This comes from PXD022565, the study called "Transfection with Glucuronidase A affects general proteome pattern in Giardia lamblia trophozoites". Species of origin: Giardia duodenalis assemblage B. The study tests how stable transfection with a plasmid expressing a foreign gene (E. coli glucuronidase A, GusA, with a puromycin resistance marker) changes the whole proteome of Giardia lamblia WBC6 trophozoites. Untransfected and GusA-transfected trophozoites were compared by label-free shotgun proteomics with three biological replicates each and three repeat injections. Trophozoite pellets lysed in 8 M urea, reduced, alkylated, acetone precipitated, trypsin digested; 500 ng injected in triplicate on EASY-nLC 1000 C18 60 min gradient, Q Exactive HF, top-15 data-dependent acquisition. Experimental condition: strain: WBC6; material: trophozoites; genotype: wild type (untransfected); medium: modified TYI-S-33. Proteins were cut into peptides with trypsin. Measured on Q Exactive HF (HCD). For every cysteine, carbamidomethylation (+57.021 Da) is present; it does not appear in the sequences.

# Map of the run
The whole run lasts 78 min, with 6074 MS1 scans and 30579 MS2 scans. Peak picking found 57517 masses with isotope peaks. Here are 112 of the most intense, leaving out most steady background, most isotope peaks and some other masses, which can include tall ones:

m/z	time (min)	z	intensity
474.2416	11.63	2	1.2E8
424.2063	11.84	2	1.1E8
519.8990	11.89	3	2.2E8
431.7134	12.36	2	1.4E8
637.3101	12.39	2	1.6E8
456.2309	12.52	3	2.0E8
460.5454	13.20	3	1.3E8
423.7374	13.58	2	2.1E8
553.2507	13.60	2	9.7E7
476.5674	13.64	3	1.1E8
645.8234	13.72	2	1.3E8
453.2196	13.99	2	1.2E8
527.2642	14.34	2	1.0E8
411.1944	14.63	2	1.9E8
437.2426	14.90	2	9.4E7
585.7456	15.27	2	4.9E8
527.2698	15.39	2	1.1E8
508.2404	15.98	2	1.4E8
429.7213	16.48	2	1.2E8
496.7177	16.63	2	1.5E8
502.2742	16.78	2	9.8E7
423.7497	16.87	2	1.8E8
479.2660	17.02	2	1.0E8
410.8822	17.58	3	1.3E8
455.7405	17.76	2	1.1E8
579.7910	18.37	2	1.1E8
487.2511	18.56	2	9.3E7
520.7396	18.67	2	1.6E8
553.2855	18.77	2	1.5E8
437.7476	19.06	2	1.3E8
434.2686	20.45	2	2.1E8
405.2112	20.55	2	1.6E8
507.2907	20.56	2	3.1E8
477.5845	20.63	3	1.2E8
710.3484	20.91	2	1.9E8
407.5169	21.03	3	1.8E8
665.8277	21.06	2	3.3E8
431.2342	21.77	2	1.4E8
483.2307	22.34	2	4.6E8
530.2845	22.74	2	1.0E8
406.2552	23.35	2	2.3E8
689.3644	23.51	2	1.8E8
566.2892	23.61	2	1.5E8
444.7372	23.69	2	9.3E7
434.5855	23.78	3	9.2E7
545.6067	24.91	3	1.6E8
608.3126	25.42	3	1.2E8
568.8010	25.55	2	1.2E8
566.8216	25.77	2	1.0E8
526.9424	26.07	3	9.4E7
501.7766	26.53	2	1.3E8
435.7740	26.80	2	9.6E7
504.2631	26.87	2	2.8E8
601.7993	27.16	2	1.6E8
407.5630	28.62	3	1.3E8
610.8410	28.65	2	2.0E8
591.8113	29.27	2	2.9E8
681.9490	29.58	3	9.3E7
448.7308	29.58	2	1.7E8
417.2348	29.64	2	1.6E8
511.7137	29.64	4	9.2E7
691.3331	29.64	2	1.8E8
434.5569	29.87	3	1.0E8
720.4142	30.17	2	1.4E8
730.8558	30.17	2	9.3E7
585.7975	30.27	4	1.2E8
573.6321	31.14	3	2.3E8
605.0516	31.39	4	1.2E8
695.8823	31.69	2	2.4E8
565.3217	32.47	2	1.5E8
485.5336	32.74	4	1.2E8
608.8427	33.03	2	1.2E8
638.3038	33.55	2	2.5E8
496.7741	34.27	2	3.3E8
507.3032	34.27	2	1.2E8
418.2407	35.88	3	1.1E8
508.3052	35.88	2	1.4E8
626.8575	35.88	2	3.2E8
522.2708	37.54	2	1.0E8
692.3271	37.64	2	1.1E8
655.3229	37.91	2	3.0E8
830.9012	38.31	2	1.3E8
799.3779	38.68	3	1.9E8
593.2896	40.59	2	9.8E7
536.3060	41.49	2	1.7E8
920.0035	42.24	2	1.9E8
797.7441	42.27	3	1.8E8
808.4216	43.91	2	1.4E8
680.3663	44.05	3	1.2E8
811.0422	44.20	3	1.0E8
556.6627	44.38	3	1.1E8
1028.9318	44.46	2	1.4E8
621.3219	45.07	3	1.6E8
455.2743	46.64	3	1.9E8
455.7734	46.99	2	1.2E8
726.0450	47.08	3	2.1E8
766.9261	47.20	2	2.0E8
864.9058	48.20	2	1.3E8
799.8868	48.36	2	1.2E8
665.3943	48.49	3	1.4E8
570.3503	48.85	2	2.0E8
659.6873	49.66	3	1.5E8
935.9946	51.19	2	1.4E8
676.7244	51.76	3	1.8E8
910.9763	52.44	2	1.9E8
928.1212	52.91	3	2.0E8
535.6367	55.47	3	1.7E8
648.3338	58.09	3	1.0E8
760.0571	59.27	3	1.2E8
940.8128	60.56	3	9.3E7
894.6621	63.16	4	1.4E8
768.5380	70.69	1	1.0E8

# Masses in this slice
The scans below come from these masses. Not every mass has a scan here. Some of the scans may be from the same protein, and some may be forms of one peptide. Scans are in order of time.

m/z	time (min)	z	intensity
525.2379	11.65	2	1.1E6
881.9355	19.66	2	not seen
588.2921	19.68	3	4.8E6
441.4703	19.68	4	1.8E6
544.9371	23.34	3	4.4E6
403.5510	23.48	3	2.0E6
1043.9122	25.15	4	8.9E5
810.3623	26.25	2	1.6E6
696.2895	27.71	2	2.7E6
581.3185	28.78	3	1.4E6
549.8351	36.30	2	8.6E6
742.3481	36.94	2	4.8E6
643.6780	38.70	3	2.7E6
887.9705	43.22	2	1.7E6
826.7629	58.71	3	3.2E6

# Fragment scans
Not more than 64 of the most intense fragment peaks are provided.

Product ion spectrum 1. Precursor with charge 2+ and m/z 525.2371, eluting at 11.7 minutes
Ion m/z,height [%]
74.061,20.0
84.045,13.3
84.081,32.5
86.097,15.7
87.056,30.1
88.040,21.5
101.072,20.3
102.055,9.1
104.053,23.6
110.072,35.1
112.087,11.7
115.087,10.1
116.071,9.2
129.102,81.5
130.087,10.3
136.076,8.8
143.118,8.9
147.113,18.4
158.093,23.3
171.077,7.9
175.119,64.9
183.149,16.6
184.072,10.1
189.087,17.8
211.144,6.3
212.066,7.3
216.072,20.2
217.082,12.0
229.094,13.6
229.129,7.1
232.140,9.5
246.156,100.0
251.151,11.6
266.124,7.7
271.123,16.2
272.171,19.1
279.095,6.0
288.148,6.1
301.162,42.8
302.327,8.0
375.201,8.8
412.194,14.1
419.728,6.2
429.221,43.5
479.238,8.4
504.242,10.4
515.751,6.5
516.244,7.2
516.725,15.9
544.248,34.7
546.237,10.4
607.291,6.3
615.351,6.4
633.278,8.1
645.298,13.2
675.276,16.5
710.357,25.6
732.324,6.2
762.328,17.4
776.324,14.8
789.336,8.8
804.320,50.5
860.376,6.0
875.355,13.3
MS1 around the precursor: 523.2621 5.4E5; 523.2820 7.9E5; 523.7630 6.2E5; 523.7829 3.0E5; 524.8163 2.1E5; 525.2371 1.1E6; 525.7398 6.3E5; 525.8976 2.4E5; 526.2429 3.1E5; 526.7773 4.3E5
Peptide candidates:
1. MREEEEAR 99%
Identified fragments:
ion	m/z
y1 +R	175.12
y2 +A	246.16
y3 +E	375.20
y4 +E	504.24
y5 +E	633.28
y6 +E	762.33
b2 +MR	288.15
b4 +EE	546.24
b5 +E	675.28
b6 +E	804.32
b7 +A	875.36
y1-NH3	158.09
y2-NH3	229.13
b2-NH3	271.12
a6	776.32
parent-NH3(2+)	516.73
imm. E-H2O	84.05
imm. E	102.06
imm. M	104.05
imm. R-NH3	112.09

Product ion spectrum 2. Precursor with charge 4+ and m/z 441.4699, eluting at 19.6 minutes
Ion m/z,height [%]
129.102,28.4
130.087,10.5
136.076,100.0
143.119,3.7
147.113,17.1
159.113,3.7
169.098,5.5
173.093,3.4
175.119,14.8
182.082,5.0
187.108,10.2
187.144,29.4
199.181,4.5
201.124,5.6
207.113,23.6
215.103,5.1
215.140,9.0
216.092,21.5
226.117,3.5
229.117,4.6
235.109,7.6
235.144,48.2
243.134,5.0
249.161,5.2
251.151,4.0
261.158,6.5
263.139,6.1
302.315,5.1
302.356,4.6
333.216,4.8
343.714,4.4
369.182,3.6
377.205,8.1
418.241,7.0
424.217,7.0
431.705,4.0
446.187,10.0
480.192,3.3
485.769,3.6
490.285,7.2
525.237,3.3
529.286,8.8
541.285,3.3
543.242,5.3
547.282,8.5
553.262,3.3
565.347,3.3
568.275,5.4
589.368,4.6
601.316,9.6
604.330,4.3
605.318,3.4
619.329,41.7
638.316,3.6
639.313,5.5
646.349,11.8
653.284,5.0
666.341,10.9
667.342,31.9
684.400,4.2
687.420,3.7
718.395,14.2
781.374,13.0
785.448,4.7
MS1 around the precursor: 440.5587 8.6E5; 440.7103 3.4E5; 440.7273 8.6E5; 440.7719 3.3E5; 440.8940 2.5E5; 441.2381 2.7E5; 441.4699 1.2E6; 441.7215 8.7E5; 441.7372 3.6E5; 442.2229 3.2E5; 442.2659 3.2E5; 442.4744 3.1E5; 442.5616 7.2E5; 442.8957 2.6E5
Peptide candidates:
1. DKDSPYSGQTHTISVK 99%
Identified fragments:
ion	m/z
y1 +K	147.11
y3 +SV	333.22
y6 +HTI	684.40
y7 +T	785.45
y9(2+) +GQ	485.77
y10(2+) +S	529.29
b4	446.19
b5 +P	543.24
y1-H2O	129.10
y1-NH3	130.09
y4-NH3(2+)	215.14
b2-H2O	226.12
b5-H2O	525.24
imm. Y	136.08
Likely also present: YVELTEK (2+, m/z 441.23): b2 263.14, y3 377.21, y4 490.29, y5 619.33, y6 718.40

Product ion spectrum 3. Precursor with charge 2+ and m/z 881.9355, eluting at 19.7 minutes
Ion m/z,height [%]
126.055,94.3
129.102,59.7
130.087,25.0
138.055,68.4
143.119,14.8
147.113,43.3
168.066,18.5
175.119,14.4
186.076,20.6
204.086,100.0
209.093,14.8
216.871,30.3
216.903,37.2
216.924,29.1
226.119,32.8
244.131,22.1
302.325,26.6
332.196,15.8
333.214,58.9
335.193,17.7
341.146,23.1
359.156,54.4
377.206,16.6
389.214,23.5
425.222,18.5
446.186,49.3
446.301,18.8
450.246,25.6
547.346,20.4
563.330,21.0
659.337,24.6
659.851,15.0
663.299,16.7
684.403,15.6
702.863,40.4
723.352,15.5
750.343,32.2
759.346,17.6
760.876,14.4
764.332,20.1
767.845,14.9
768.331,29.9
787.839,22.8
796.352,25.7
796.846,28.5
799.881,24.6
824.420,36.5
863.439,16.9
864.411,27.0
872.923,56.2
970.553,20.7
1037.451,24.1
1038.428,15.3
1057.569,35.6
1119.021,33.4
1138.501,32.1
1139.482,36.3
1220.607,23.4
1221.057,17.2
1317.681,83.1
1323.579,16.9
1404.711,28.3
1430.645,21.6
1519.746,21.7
The same neutral mass as scan 2, in a different charge state and at about the same time. Shared peaks include that scan's b4, y1, y3 and y6.
Peptide candidates:
1. DKDSPYSGQTHTISVK 99%
Identified fragments:
ion	m/z
y1 +K	147.11
y3 +SV	333.21
y4 +I	446.30
y5 +T	547.35
y6 +H	684.40
y10	1057.57
y11 +Y	1220.61
y12 +P	1317.68
y12(2+)	659.34
y13 +S	1404.71
y13(2+)	702.86
y14 +D	1519.75
y15(2+) +K	824.42
b2 +DK	244.13
b3 +D	359.16
b4 +S	446.19
b13	1430.65
b14(2+) +S	759.35
y1-H2O	129.10
y1-NH3	130.09
b2-H2O	226.12
b3-H2O	341.15
b14-H2O(2+)	750.34
b15-H2O(2+)	799.88
parent-H2O(2+)	872.92

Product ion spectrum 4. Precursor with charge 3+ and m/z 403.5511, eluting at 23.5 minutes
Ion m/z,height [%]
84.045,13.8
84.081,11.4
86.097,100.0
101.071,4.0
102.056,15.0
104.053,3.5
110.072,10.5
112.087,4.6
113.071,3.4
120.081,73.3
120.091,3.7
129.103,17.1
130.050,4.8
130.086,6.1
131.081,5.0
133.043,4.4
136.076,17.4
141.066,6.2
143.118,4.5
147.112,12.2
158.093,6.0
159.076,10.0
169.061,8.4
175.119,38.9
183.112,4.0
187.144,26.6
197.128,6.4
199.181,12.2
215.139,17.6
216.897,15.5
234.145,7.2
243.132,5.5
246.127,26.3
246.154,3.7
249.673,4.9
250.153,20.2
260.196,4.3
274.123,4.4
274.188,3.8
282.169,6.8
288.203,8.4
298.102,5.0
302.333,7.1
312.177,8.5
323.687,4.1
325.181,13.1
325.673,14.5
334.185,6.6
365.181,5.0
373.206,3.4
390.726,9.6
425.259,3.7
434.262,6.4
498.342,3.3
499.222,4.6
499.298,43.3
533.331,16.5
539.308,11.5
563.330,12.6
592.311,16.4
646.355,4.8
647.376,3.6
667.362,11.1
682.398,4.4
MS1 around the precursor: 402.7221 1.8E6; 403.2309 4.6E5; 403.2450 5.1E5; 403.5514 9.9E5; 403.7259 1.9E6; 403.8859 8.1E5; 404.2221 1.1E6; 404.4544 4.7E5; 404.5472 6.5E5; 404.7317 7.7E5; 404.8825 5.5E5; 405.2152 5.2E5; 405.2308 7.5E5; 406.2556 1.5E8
Peptide candidates:
1. EGELIQNIHR 99%
From: Syntaxin-like protein 1 (QR46_2179, A0A132NUT3)
Identified fragments:
ion	m/z
y1 +R	175.12
y2 +H	312.18
y3 +I	425.26
y4 +N	539.31
y5 +Q	667.36
y5(2+)	334.19
y6(2+) +I	390.73
y1-NH3	158.09
y5-NH3(2+)	325.67
b2-H2O	169.06
b3-H2O	298.10
a1	102.06
a2	159.08
imm. E-H2O	84.05
imm. L/I	86.10
imm. Q	101.07
imm. H	110.07
imm. R-NH3	112.09

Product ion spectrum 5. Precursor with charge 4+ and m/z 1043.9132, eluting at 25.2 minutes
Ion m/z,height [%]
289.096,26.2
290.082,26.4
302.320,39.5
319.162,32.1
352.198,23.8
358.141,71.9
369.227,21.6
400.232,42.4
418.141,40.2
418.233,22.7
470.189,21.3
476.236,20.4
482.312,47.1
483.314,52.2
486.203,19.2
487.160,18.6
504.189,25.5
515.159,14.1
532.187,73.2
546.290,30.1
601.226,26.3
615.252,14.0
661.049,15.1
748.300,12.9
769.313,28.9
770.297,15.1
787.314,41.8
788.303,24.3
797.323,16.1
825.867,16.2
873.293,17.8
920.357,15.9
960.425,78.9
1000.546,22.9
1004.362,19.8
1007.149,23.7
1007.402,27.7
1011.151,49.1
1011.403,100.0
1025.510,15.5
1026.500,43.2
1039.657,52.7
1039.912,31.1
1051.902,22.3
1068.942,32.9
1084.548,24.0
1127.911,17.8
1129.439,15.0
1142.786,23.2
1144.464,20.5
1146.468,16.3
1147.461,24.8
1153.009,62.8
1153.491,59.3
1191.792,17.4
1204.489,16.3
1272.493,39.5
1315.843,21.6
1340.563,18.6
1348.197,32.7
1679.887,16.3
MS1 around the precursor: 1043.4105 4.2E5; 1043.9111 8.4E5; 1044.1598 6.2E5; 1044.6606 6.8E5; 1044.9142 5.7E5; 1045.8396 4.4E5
Peptide candidates:
1. CEQNPSAGCAAGCQTCNPADQTCTACTDSSHNIQVDGK with an M+2 precursor 70%
2. CEQNPSAGCAAGCQ[+0.9840]TCNPADQTCTACTDSSHNIQVDGK with an M+1 precursor 10%
3. CEQNPSAGCAAGCQTCN[+0.9840]PADQTCTACTDSSHNIQVDGK with an M+1 precursor 5%
Identified fragments (top candidate):
ion	m/z
y3 +DGK	319.16
y4 +V	418.23
y5 +Q	546.29
y10	1084.55
y19(2+)	1068.94
y21(2+) +PA	1153.01
y24(2+) +TCN	1340.56
b2 +CE	290.08
b3 +Q	418.14
b4 +N	532.19
b7 +PSA	787.31
b9 +GC	1004.36
b4-NH3	515.16
b7-NH3	770.30
a4	504.19
int(AGC)	289.10

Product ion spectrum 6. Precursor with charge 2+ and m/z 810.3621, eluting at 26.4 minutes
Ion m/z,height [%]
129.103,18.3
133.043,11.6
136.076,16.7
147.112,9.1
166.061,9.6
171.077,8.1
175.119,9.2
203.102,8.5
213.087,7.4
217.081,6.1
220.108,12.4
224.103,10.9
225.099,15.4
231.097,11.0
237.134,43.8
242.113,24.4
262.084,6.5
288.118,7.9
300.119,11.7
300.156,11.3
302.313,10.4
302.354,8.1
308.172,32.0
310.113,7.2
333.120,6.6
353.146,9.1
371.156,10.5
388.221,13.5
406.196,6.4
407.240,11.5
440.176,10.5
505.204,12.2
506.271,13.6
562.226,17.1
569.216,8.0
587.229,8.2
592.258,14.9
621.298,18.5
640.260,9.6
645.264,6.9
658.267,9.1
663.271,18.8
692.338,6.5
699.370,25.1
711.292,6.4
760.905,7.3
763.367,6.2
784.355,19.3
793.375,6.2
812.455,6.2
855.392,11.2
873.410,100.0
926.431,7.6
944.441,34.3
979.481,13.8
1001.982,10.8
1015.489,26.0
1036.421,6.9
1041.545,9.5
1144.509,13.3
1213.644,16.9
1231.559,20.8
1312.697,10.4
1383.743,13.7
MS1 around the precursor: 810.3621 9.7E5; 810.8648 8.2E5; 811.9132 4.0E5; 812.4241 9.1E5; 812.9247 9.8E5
Peptide candidates:
1. ASTESEAAPLTGHDYA 99%
Identified fragments:
ion	m/z
y4	505.20
y5 +G	562.23
y6 +T	663.27
y8 +PL	873.41
y9 +A	944.44
y10 +A	1015.49
y12 +SE	1231.56
y6-H2O	645.26
y8-H2O	855.39
y9-H2O	926.43
b3-H2O	242.11
b4-H2O	371.16
b6-H2O	587.23
b7-H2O	658.27
int(SEA)	288.12
int(GHD)	310.11
int(PLTGH)	506.27
int(PLTGHD)	621.30
imm. Y	136.08

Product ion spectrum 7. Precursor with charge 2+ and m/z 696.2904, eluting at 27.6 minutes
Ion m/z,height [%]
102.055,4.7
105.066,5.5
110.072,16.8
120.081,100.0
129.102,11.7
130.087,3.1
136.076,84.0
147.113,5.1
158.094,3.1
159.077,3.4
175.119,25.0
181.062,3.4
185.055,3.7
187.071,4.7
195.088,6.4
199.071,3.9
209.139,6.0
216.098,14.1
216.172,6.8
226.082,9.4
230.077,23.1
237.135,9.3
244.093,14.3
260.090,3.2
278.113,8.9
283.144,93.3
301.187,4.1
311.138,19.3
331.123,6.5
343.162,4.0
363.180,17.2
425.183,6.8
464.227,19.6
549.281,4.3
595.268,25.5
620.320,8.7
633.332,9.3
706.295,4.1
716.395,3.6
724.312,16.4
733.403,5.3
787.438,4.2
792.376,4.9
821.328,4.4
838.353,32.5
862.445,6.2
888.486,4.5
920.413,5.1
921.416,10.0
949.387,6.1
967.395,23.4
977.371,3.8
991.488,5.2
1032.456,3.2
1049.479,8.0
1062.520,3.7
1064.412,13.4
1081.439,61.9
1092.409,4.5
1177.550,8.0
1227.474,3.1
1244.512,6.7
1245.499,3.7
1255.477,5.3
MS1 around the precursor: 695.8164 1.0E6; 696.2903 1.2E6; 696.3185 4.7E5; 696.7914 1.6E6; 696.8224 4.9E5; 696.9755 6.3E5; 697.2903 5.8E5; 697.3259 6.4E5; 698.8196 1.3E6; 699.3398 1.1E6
Peptide candidates:
1. FYNENEMTGMR 99%
Identified fragments:
ion	m/z
y1 +R	175.12
y3 +GM	363.18
y4 +T	464.23
y5 +M	595.27
y6 +E	724.31
y7 +N	838.35
y8 +E	967.40
y9 +N	1081.44
y10 +Y	1244.51
b2 +FY	311.14
b3 +N	425.18
y1-NH3	158.09
y6-H2O	706.30
y7-NH3	821.33
y8-H2O	949.39
y9-NH3	1064.41
y10-NH3	1227.47
a2	283.14
int(TG)	159.08
int(NE-CO)	216.10
int(NE-H2O)	226.08
int(NE)	244.09
int(YN)	278.11
imm. E	102.06
imm. F	120.08
imm. Y	136.08

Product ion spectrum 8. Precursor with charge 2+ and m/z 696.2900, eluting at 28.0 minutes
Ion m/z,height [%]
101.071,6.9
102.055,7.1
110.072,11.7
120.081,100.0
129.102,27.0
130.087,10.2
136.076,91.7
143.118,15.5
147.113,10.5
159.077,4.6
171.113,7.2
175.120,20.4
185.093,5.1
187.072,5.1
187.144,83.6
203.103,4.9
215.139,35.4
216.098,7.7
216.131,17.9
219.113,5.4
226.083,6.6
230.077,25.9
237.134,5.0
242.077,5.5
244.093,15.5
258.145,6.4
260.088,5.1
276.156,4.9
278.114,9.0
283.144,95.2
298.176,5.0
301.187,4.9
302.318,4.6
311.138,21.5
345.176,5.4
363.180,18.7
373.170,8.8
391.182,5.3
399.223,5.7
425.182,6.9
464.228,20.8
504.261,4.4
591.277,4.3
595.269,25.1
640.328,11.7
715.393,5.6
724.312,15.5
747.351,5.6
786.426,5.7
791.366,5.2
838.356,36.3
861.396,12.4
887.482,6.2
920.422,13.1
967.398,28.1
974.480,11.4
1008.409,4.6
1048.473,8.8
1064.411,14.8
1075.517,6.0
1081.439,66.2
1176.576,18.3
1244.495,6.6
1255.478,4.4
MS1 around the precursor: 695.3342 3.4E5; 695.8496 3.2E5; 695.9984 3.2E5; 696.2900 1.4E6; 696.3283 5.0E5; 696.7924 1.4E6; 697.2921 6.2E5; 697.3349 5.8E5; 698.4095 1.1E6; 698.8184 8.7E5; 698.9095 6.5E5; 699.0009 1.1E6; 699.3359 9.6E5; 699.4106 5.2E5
The same precursor as scan 7 and at about the same time. Shared peaks include scan 7's y3, y4, y5, y6, y7, y8, y9 and y10.
Peptide candidates:
1. FYNENEMTGMR 99%
Identified fragments:
ion	m/z
y1 +R	175.12
y3 +GM	363.18
y4 +T	464.23
y5 +M	595.27
y6 +E	724.31
y7 +N	838.36
y8 +E	967.40
y9 +N	1081.44
y10 +Y	1244.50
b2 +FY	311.14
b3 +N	425.18
y9-NH3	1064.41
a2	283.14
int(TG)	159.08
int(NE-CO)	216.10
int(NE-H2O)	226.08
int(NE)	244.09
int(YN)	278.11
imm. E	102.06
imm. F	120.08
imm. Y	136.08

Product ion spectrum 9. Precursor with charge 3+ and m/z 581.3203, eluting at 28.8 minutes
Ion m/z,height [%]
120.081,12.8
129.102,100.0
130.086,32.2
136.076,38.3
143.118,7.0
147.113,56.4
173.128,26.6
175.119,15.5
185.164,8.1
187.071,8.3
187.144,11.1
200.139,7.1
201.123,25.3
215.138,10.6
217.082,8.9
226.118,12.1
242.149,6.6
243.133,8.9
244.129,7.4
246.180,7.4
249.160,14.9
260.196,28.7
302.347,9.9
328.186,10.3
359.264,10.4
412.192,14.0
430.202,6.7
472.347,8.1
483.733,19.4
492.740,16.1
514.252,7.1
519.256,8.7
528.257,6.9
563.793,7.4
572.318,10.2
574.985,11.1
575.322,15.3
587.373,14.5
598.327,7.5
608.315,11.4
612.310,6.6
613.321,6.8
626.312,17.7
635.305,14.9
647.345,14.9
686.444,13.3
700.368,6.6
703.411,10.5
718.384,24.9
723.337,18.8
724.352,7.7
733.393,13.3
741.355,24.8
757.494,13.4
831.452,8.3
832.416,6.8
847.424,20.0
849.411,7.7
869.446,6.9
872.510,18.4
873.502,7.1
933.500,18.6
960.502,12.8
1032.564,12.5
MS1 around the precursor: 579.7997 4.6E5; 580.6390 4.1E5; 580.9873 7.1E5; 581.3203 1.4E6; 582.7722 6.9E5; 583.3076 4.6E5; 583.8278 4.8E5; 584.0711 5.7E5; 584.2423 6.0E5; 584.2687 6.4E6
Peptide candidates:
1. EGSRPVDKDAVDIVIK with an M+1 precursor 99%
Identified fragments:
ion	m/z
y1 +K	147.11
y2 +I	260.20
y3 +V	359.26
y4 +I	472.35
y5 +D	587.37
y6 +V	686.44
y8 +DA	872.51
b2 +EG	187.07
b4 +SR	430.20
b7 +PVD	741.36
b8 +K	869.45
b9(2+) +D	492.74
b10(2+) +A	528.26
b12(2+) +VD	635.31
y1-H2O	129.10
y1-NH3	130.09
b4-H2O	412.19
b6-H2O	608.32
b7-H2O	723.34
b9-H2O(2+)	483.73
b10-H2O(2+)	519.26
parent-H2O(3+)	574.99
int(DK)	244.13
int(VDI)	328.19
int(PVDKDA)	626.31
parent-H2O(3+) iso1	575.32

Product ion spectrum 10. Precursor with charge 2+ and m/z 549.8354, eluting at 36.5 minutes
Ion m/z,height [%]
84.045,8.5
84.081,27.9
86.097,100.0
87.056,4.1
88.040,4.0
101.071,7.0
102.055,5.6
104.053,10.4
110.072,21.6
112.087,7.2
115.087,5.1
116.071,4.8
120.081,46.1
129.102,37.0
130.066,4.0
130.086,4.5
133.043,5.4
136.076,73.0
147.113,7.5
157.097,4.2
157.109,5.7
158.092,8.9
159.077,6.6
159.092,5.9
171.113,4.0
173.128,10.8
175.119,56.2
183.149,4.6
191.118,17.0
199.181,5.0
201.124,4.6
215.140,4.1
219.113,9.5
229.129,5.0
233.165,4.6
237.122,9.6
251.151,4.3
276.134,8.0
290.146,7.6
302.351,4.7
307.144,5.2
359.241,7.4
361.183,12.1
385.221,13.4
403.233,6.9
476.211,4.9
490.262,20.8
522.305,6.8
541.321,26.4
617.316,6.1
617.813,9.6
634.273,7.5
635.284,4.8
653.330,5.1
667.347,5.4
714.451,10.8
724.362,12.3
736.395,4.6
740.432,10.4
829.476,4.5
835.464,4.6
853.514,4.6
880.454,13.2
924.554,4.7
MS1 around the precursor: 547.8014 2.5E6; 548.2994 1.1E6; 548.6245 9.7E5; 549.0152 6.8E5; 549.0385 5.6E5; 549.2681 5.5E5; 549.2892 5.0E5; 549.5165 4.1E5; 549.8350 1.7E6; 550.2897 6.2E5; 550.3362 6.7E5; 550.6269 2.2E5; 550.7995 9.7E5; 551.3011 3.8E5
Peptide candidates:
1. RLDLIEIAR 99%
Identified fragments:
ion	m/z
y1 +R	175.12
y3 +IA	359.24
y6 +LIE	714.45
y7 +D	829.48
b3 +RLD	385.22
b6 +LIE	740.43
b7 +I	853.51
b8 +A	924.55
y1-H2O	157.11
y1-NH3	158.09
y2-NH3	229.13
parent-NH3(2+)	541.32
imm. E-H2O	84.05
imm. L/I	86.10
imm. D	88.04
imm. E	102.06
imm. R-NH3	112.09

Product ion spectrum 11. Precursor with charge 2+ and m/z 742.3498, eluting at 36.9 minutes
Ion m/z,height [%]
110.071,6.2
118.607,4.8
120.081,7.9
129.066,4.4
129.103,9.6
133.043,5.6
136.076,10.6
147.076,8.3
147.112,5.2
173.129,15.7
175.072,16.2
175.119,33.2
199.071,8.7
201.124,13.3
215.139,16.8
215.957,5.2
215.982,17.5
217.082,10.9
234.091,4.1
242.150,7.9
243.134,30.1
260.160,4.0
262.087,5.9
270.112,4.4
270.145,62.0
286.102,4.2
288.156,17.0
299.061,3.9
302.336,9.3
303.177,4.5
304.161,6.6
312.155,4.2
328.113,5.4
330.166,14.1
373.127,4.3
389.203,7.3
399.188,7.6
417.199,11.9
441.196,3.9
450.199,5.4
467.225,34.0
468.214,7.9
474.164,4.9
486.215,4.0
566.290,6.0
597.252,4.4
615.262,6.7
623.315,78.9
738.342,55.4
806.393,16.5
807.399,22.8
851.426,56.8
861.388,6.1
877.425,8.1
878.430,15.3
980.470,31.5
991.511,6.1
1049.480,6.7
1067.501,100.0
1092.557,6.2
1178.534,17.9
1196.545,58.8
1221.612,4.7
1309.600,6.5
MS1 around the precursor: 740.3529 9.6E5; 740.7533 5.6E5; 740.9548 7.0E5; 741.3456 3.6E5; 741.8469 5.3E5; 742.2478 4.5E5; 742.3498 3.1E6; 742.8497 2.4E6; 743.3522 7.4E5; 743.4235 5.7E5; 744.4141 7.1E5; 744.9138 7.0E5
Peptide candidates:
1. SSIESELDGVYER 99%
Identified fragments:
ion	m/z
y1 +R	175.12
y2 +E	304.16
y3 +Y	467.23
y4 +V	566.29
y5 +G	623.32
y6 +D	738.34
y7 +L	851.43
y8 +E	980.47
y9 +S	1067.50
y10 +E	1196.55
b2 +SS	175.07
b3 +I	288.16
b4 +E	417.20
b8	861.39
y3-NH3	450.20
y9-H2O	1049.48
y10-H2O	1178.53
b3-H2O	270.15
b4-H2O	399.19
b5-H2O	486.22
b6-H2O	615.26
a2	147.08
a3	260.16
a4	389.20
int(SI-CO)	173.13
int(ES-H2O)	199.07
int(SI)	201.12
int(IE-CO)	215.14
int(ES)	217.08
int(IE)	243.13
int(SIE-H2O)	312.16
int(SIE)	330.17
imm. Y	136.08

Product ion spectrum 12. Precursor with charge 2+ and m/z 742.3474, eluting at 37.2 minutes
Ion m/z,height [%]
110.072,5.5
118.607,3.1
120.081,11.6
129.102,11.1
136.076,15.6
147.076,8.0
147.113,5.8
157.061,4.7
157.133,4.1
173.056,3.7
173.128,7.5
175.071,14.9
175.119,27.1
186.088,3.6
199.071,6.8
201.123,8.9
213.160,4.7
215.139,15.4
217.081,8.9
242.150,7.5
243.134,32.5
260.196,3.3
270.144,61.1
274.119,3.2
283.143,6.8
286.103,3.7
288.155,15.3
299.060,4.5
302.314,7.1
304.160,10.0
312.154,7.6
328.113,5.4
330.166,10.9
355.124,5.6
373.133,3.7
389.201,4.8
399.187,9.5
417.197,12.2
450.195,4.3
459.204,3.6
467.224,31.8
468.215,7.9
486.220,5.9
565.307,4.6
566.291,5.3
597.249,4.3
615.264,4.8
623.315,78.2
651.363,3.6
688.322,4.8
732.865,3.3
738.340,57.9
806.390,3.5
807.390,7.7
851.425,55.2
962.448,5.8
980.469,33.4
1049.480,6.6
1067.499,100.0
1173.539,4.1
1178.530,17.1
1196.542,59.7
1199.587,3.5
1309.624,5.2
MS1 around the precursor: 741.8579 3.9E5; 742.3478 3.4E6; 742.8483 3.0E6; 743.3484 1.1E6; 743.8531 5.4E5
Same precursor as scan 11 and at about the same time. Recurring here: scan 11's y3, y4, y5, y6, y7, y8, y9 and y10.
Peptide candidates:
1. SSIESELDGVYER 99%
Identified fragments:
ion	m/z
y1 +R	175.12
y2 +E	304.16
y3 +Y	467.22
y4 +V	566.29
y5 +G	623.32
y6 +D	738.34
y7 +L	851.43
y8 +E	980.47
y9 +S	1067.50
y10 +E	1196.54
y11 +I	1309.62
b2 +SS	175.07
b3 +I	288.16
b4 +E	417.20
y3-NH3	450.20
y8-H2O	962.45
y9-H2O	1049.48
y10-H2O	1178.53
b2-H2O	157.06
b3-H2O	270.14
b4-H2O	399.19
b5-H2O	486.22
b6-H2O	615.26
a2	147.08
a4	389.20
int(DG)	173.06
int(SI-CO)	173.13
int(ES-H2O)	199.07
int(SI)	201.12
int(IE-CO)	215.14
int(ES)	217.08
int(IE)	243.13
int(SIE-H2O)	312.15
int(SIE)	330.17
imm. Y	136.08

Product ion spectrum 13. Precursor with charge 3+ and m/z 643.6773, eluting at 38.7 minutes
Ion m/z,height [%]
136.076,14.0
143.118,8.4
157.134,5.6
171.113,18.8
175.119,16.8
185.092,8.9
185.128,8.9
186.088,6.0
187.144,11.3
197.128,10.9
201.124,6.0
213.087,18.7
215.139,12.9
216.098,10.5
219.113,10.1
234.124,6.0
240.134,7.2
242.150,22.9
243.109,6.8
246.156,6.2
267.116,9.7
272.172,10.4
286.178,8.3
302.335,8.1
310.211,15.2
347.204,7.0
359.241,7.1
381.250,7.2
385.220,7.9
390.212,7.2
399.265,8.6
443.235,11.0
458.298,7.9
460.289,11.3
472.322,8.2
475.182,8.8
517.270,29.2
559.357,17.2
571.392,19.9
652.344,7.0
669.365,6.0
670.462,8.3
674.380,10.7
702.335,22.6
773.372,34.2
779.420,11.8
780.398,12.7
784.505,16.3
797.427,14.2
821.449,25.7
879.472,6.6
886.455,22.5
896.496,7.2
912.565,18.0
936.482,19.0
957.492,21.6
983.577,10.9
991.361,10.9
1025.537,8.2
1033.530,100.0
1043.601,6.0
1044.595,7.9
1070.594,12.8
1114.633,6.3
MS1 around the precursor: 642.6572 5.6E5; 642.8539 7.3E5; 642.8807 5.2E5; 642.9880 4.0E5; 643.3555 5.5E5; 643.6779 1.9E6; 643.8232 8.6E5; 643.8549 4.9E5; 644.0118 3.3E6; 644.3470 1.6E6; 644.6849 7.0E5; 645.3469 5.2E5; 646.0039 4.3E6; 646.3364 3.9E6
Peptide candidates:
1. QKQVAGGQVPDFDVLATR 99%
Identified fragments:
ion	m/z
y1 +R	175.12
y3 +AT	347.20
y4 +L	460.29
y5 +V	559.36
y6 +D	674.38
y7 +F	821.45
y8 +D	936.48
y9 +P	1033.53
y9(2+)	517.27
b3 +QKQ	385.22
b7	669.37
b8 +Q	797.43
b9 +V	896.50
b2-NH3	240.13
b7-NH3	652.34
b8-H2O	779.42
b8-NH3	780.40
b8-H2O(2+)	390.21
b9-NH3	879.47
int(AGG)	186.09
int(GGQ)	243.11
int(LAT)	286.18
int(PDFD)	475.18
Likely also present: LTIALACVGNPR (2+, m/z 642.86): b2 215.14, y2 272.17, y4 443.24, y6 702.34, y7 773.37, y8 886.46, y9 957.49

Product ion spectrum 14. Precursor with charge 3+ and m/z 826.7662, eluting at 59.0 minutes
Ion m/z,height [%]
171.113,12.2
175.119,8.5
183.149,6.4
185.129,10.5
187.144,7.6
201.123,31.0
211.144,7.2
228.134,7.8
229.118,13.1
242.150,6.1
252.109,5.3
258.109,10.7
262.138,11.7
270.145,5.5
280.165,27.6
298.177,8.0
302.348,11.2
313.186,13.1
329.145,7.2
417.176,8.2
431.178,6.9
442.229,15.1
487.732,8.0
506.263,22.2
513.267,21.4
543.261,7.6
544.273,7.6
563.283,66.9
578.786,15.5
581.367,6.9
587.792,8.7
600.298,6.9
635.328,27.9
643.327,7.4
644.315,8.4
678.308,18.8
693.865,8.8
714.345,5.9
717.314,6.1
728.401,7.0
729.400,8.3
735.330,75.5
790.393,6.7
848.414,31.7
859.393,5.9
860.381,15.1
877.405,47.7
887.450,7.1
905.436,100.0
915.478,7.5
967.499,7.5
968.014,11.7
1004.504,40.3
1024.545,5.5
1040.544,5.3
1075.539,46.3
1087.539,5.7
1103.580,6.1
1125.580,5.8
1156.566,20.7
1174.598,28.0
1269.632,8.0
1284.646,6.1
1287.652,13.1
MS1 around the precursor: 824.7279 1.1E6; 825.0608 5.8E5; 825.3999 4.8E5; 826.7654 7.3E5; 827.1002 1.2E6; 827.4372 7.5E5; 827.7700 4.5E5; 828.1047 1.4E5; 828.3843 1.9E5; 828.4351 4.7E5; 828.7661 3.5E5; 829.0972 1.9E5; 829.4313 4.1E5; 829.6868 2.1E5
Peptide candidates: no peptide assigned

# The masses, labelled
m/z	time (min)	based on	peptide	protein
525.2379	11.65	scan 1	MREEEEAR	-
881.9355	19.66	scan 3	DKDSPYSGQTHTISVK	-
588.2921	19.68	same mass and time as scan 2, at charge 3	DKDSPYSGQTHTISVK	-
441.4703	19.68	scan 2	DKDSPYSGQTHTISVK	-
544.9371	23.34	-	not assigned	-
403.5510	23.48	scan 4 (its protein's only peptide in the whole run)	EGELIQNIHR	Syntaxin-like protein 1 (A0A132NUT3) (rests on one peptide)
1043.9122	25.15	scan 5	CEQNPSAGCAAGCQTCNPADQTCTACTDSSHNIQVDGK with an M+2 precursor (uncertain)	-
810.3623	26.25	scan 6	ASTESEAAPLTGHDYA	-
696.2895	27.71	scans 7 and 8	FYNENEMTGMR	-
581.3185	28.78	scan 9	EGSRPVDKDAVDIVIK with an M+1 precursor	-
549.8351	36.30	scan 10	RLDLIEIAR	-
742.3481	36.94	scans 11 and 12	SSIESELDGVYER	-
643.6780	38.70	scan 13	QKQVAGGQVPDFDVLATR	-
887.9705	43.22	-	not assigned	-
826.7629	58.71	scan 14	not assigned	-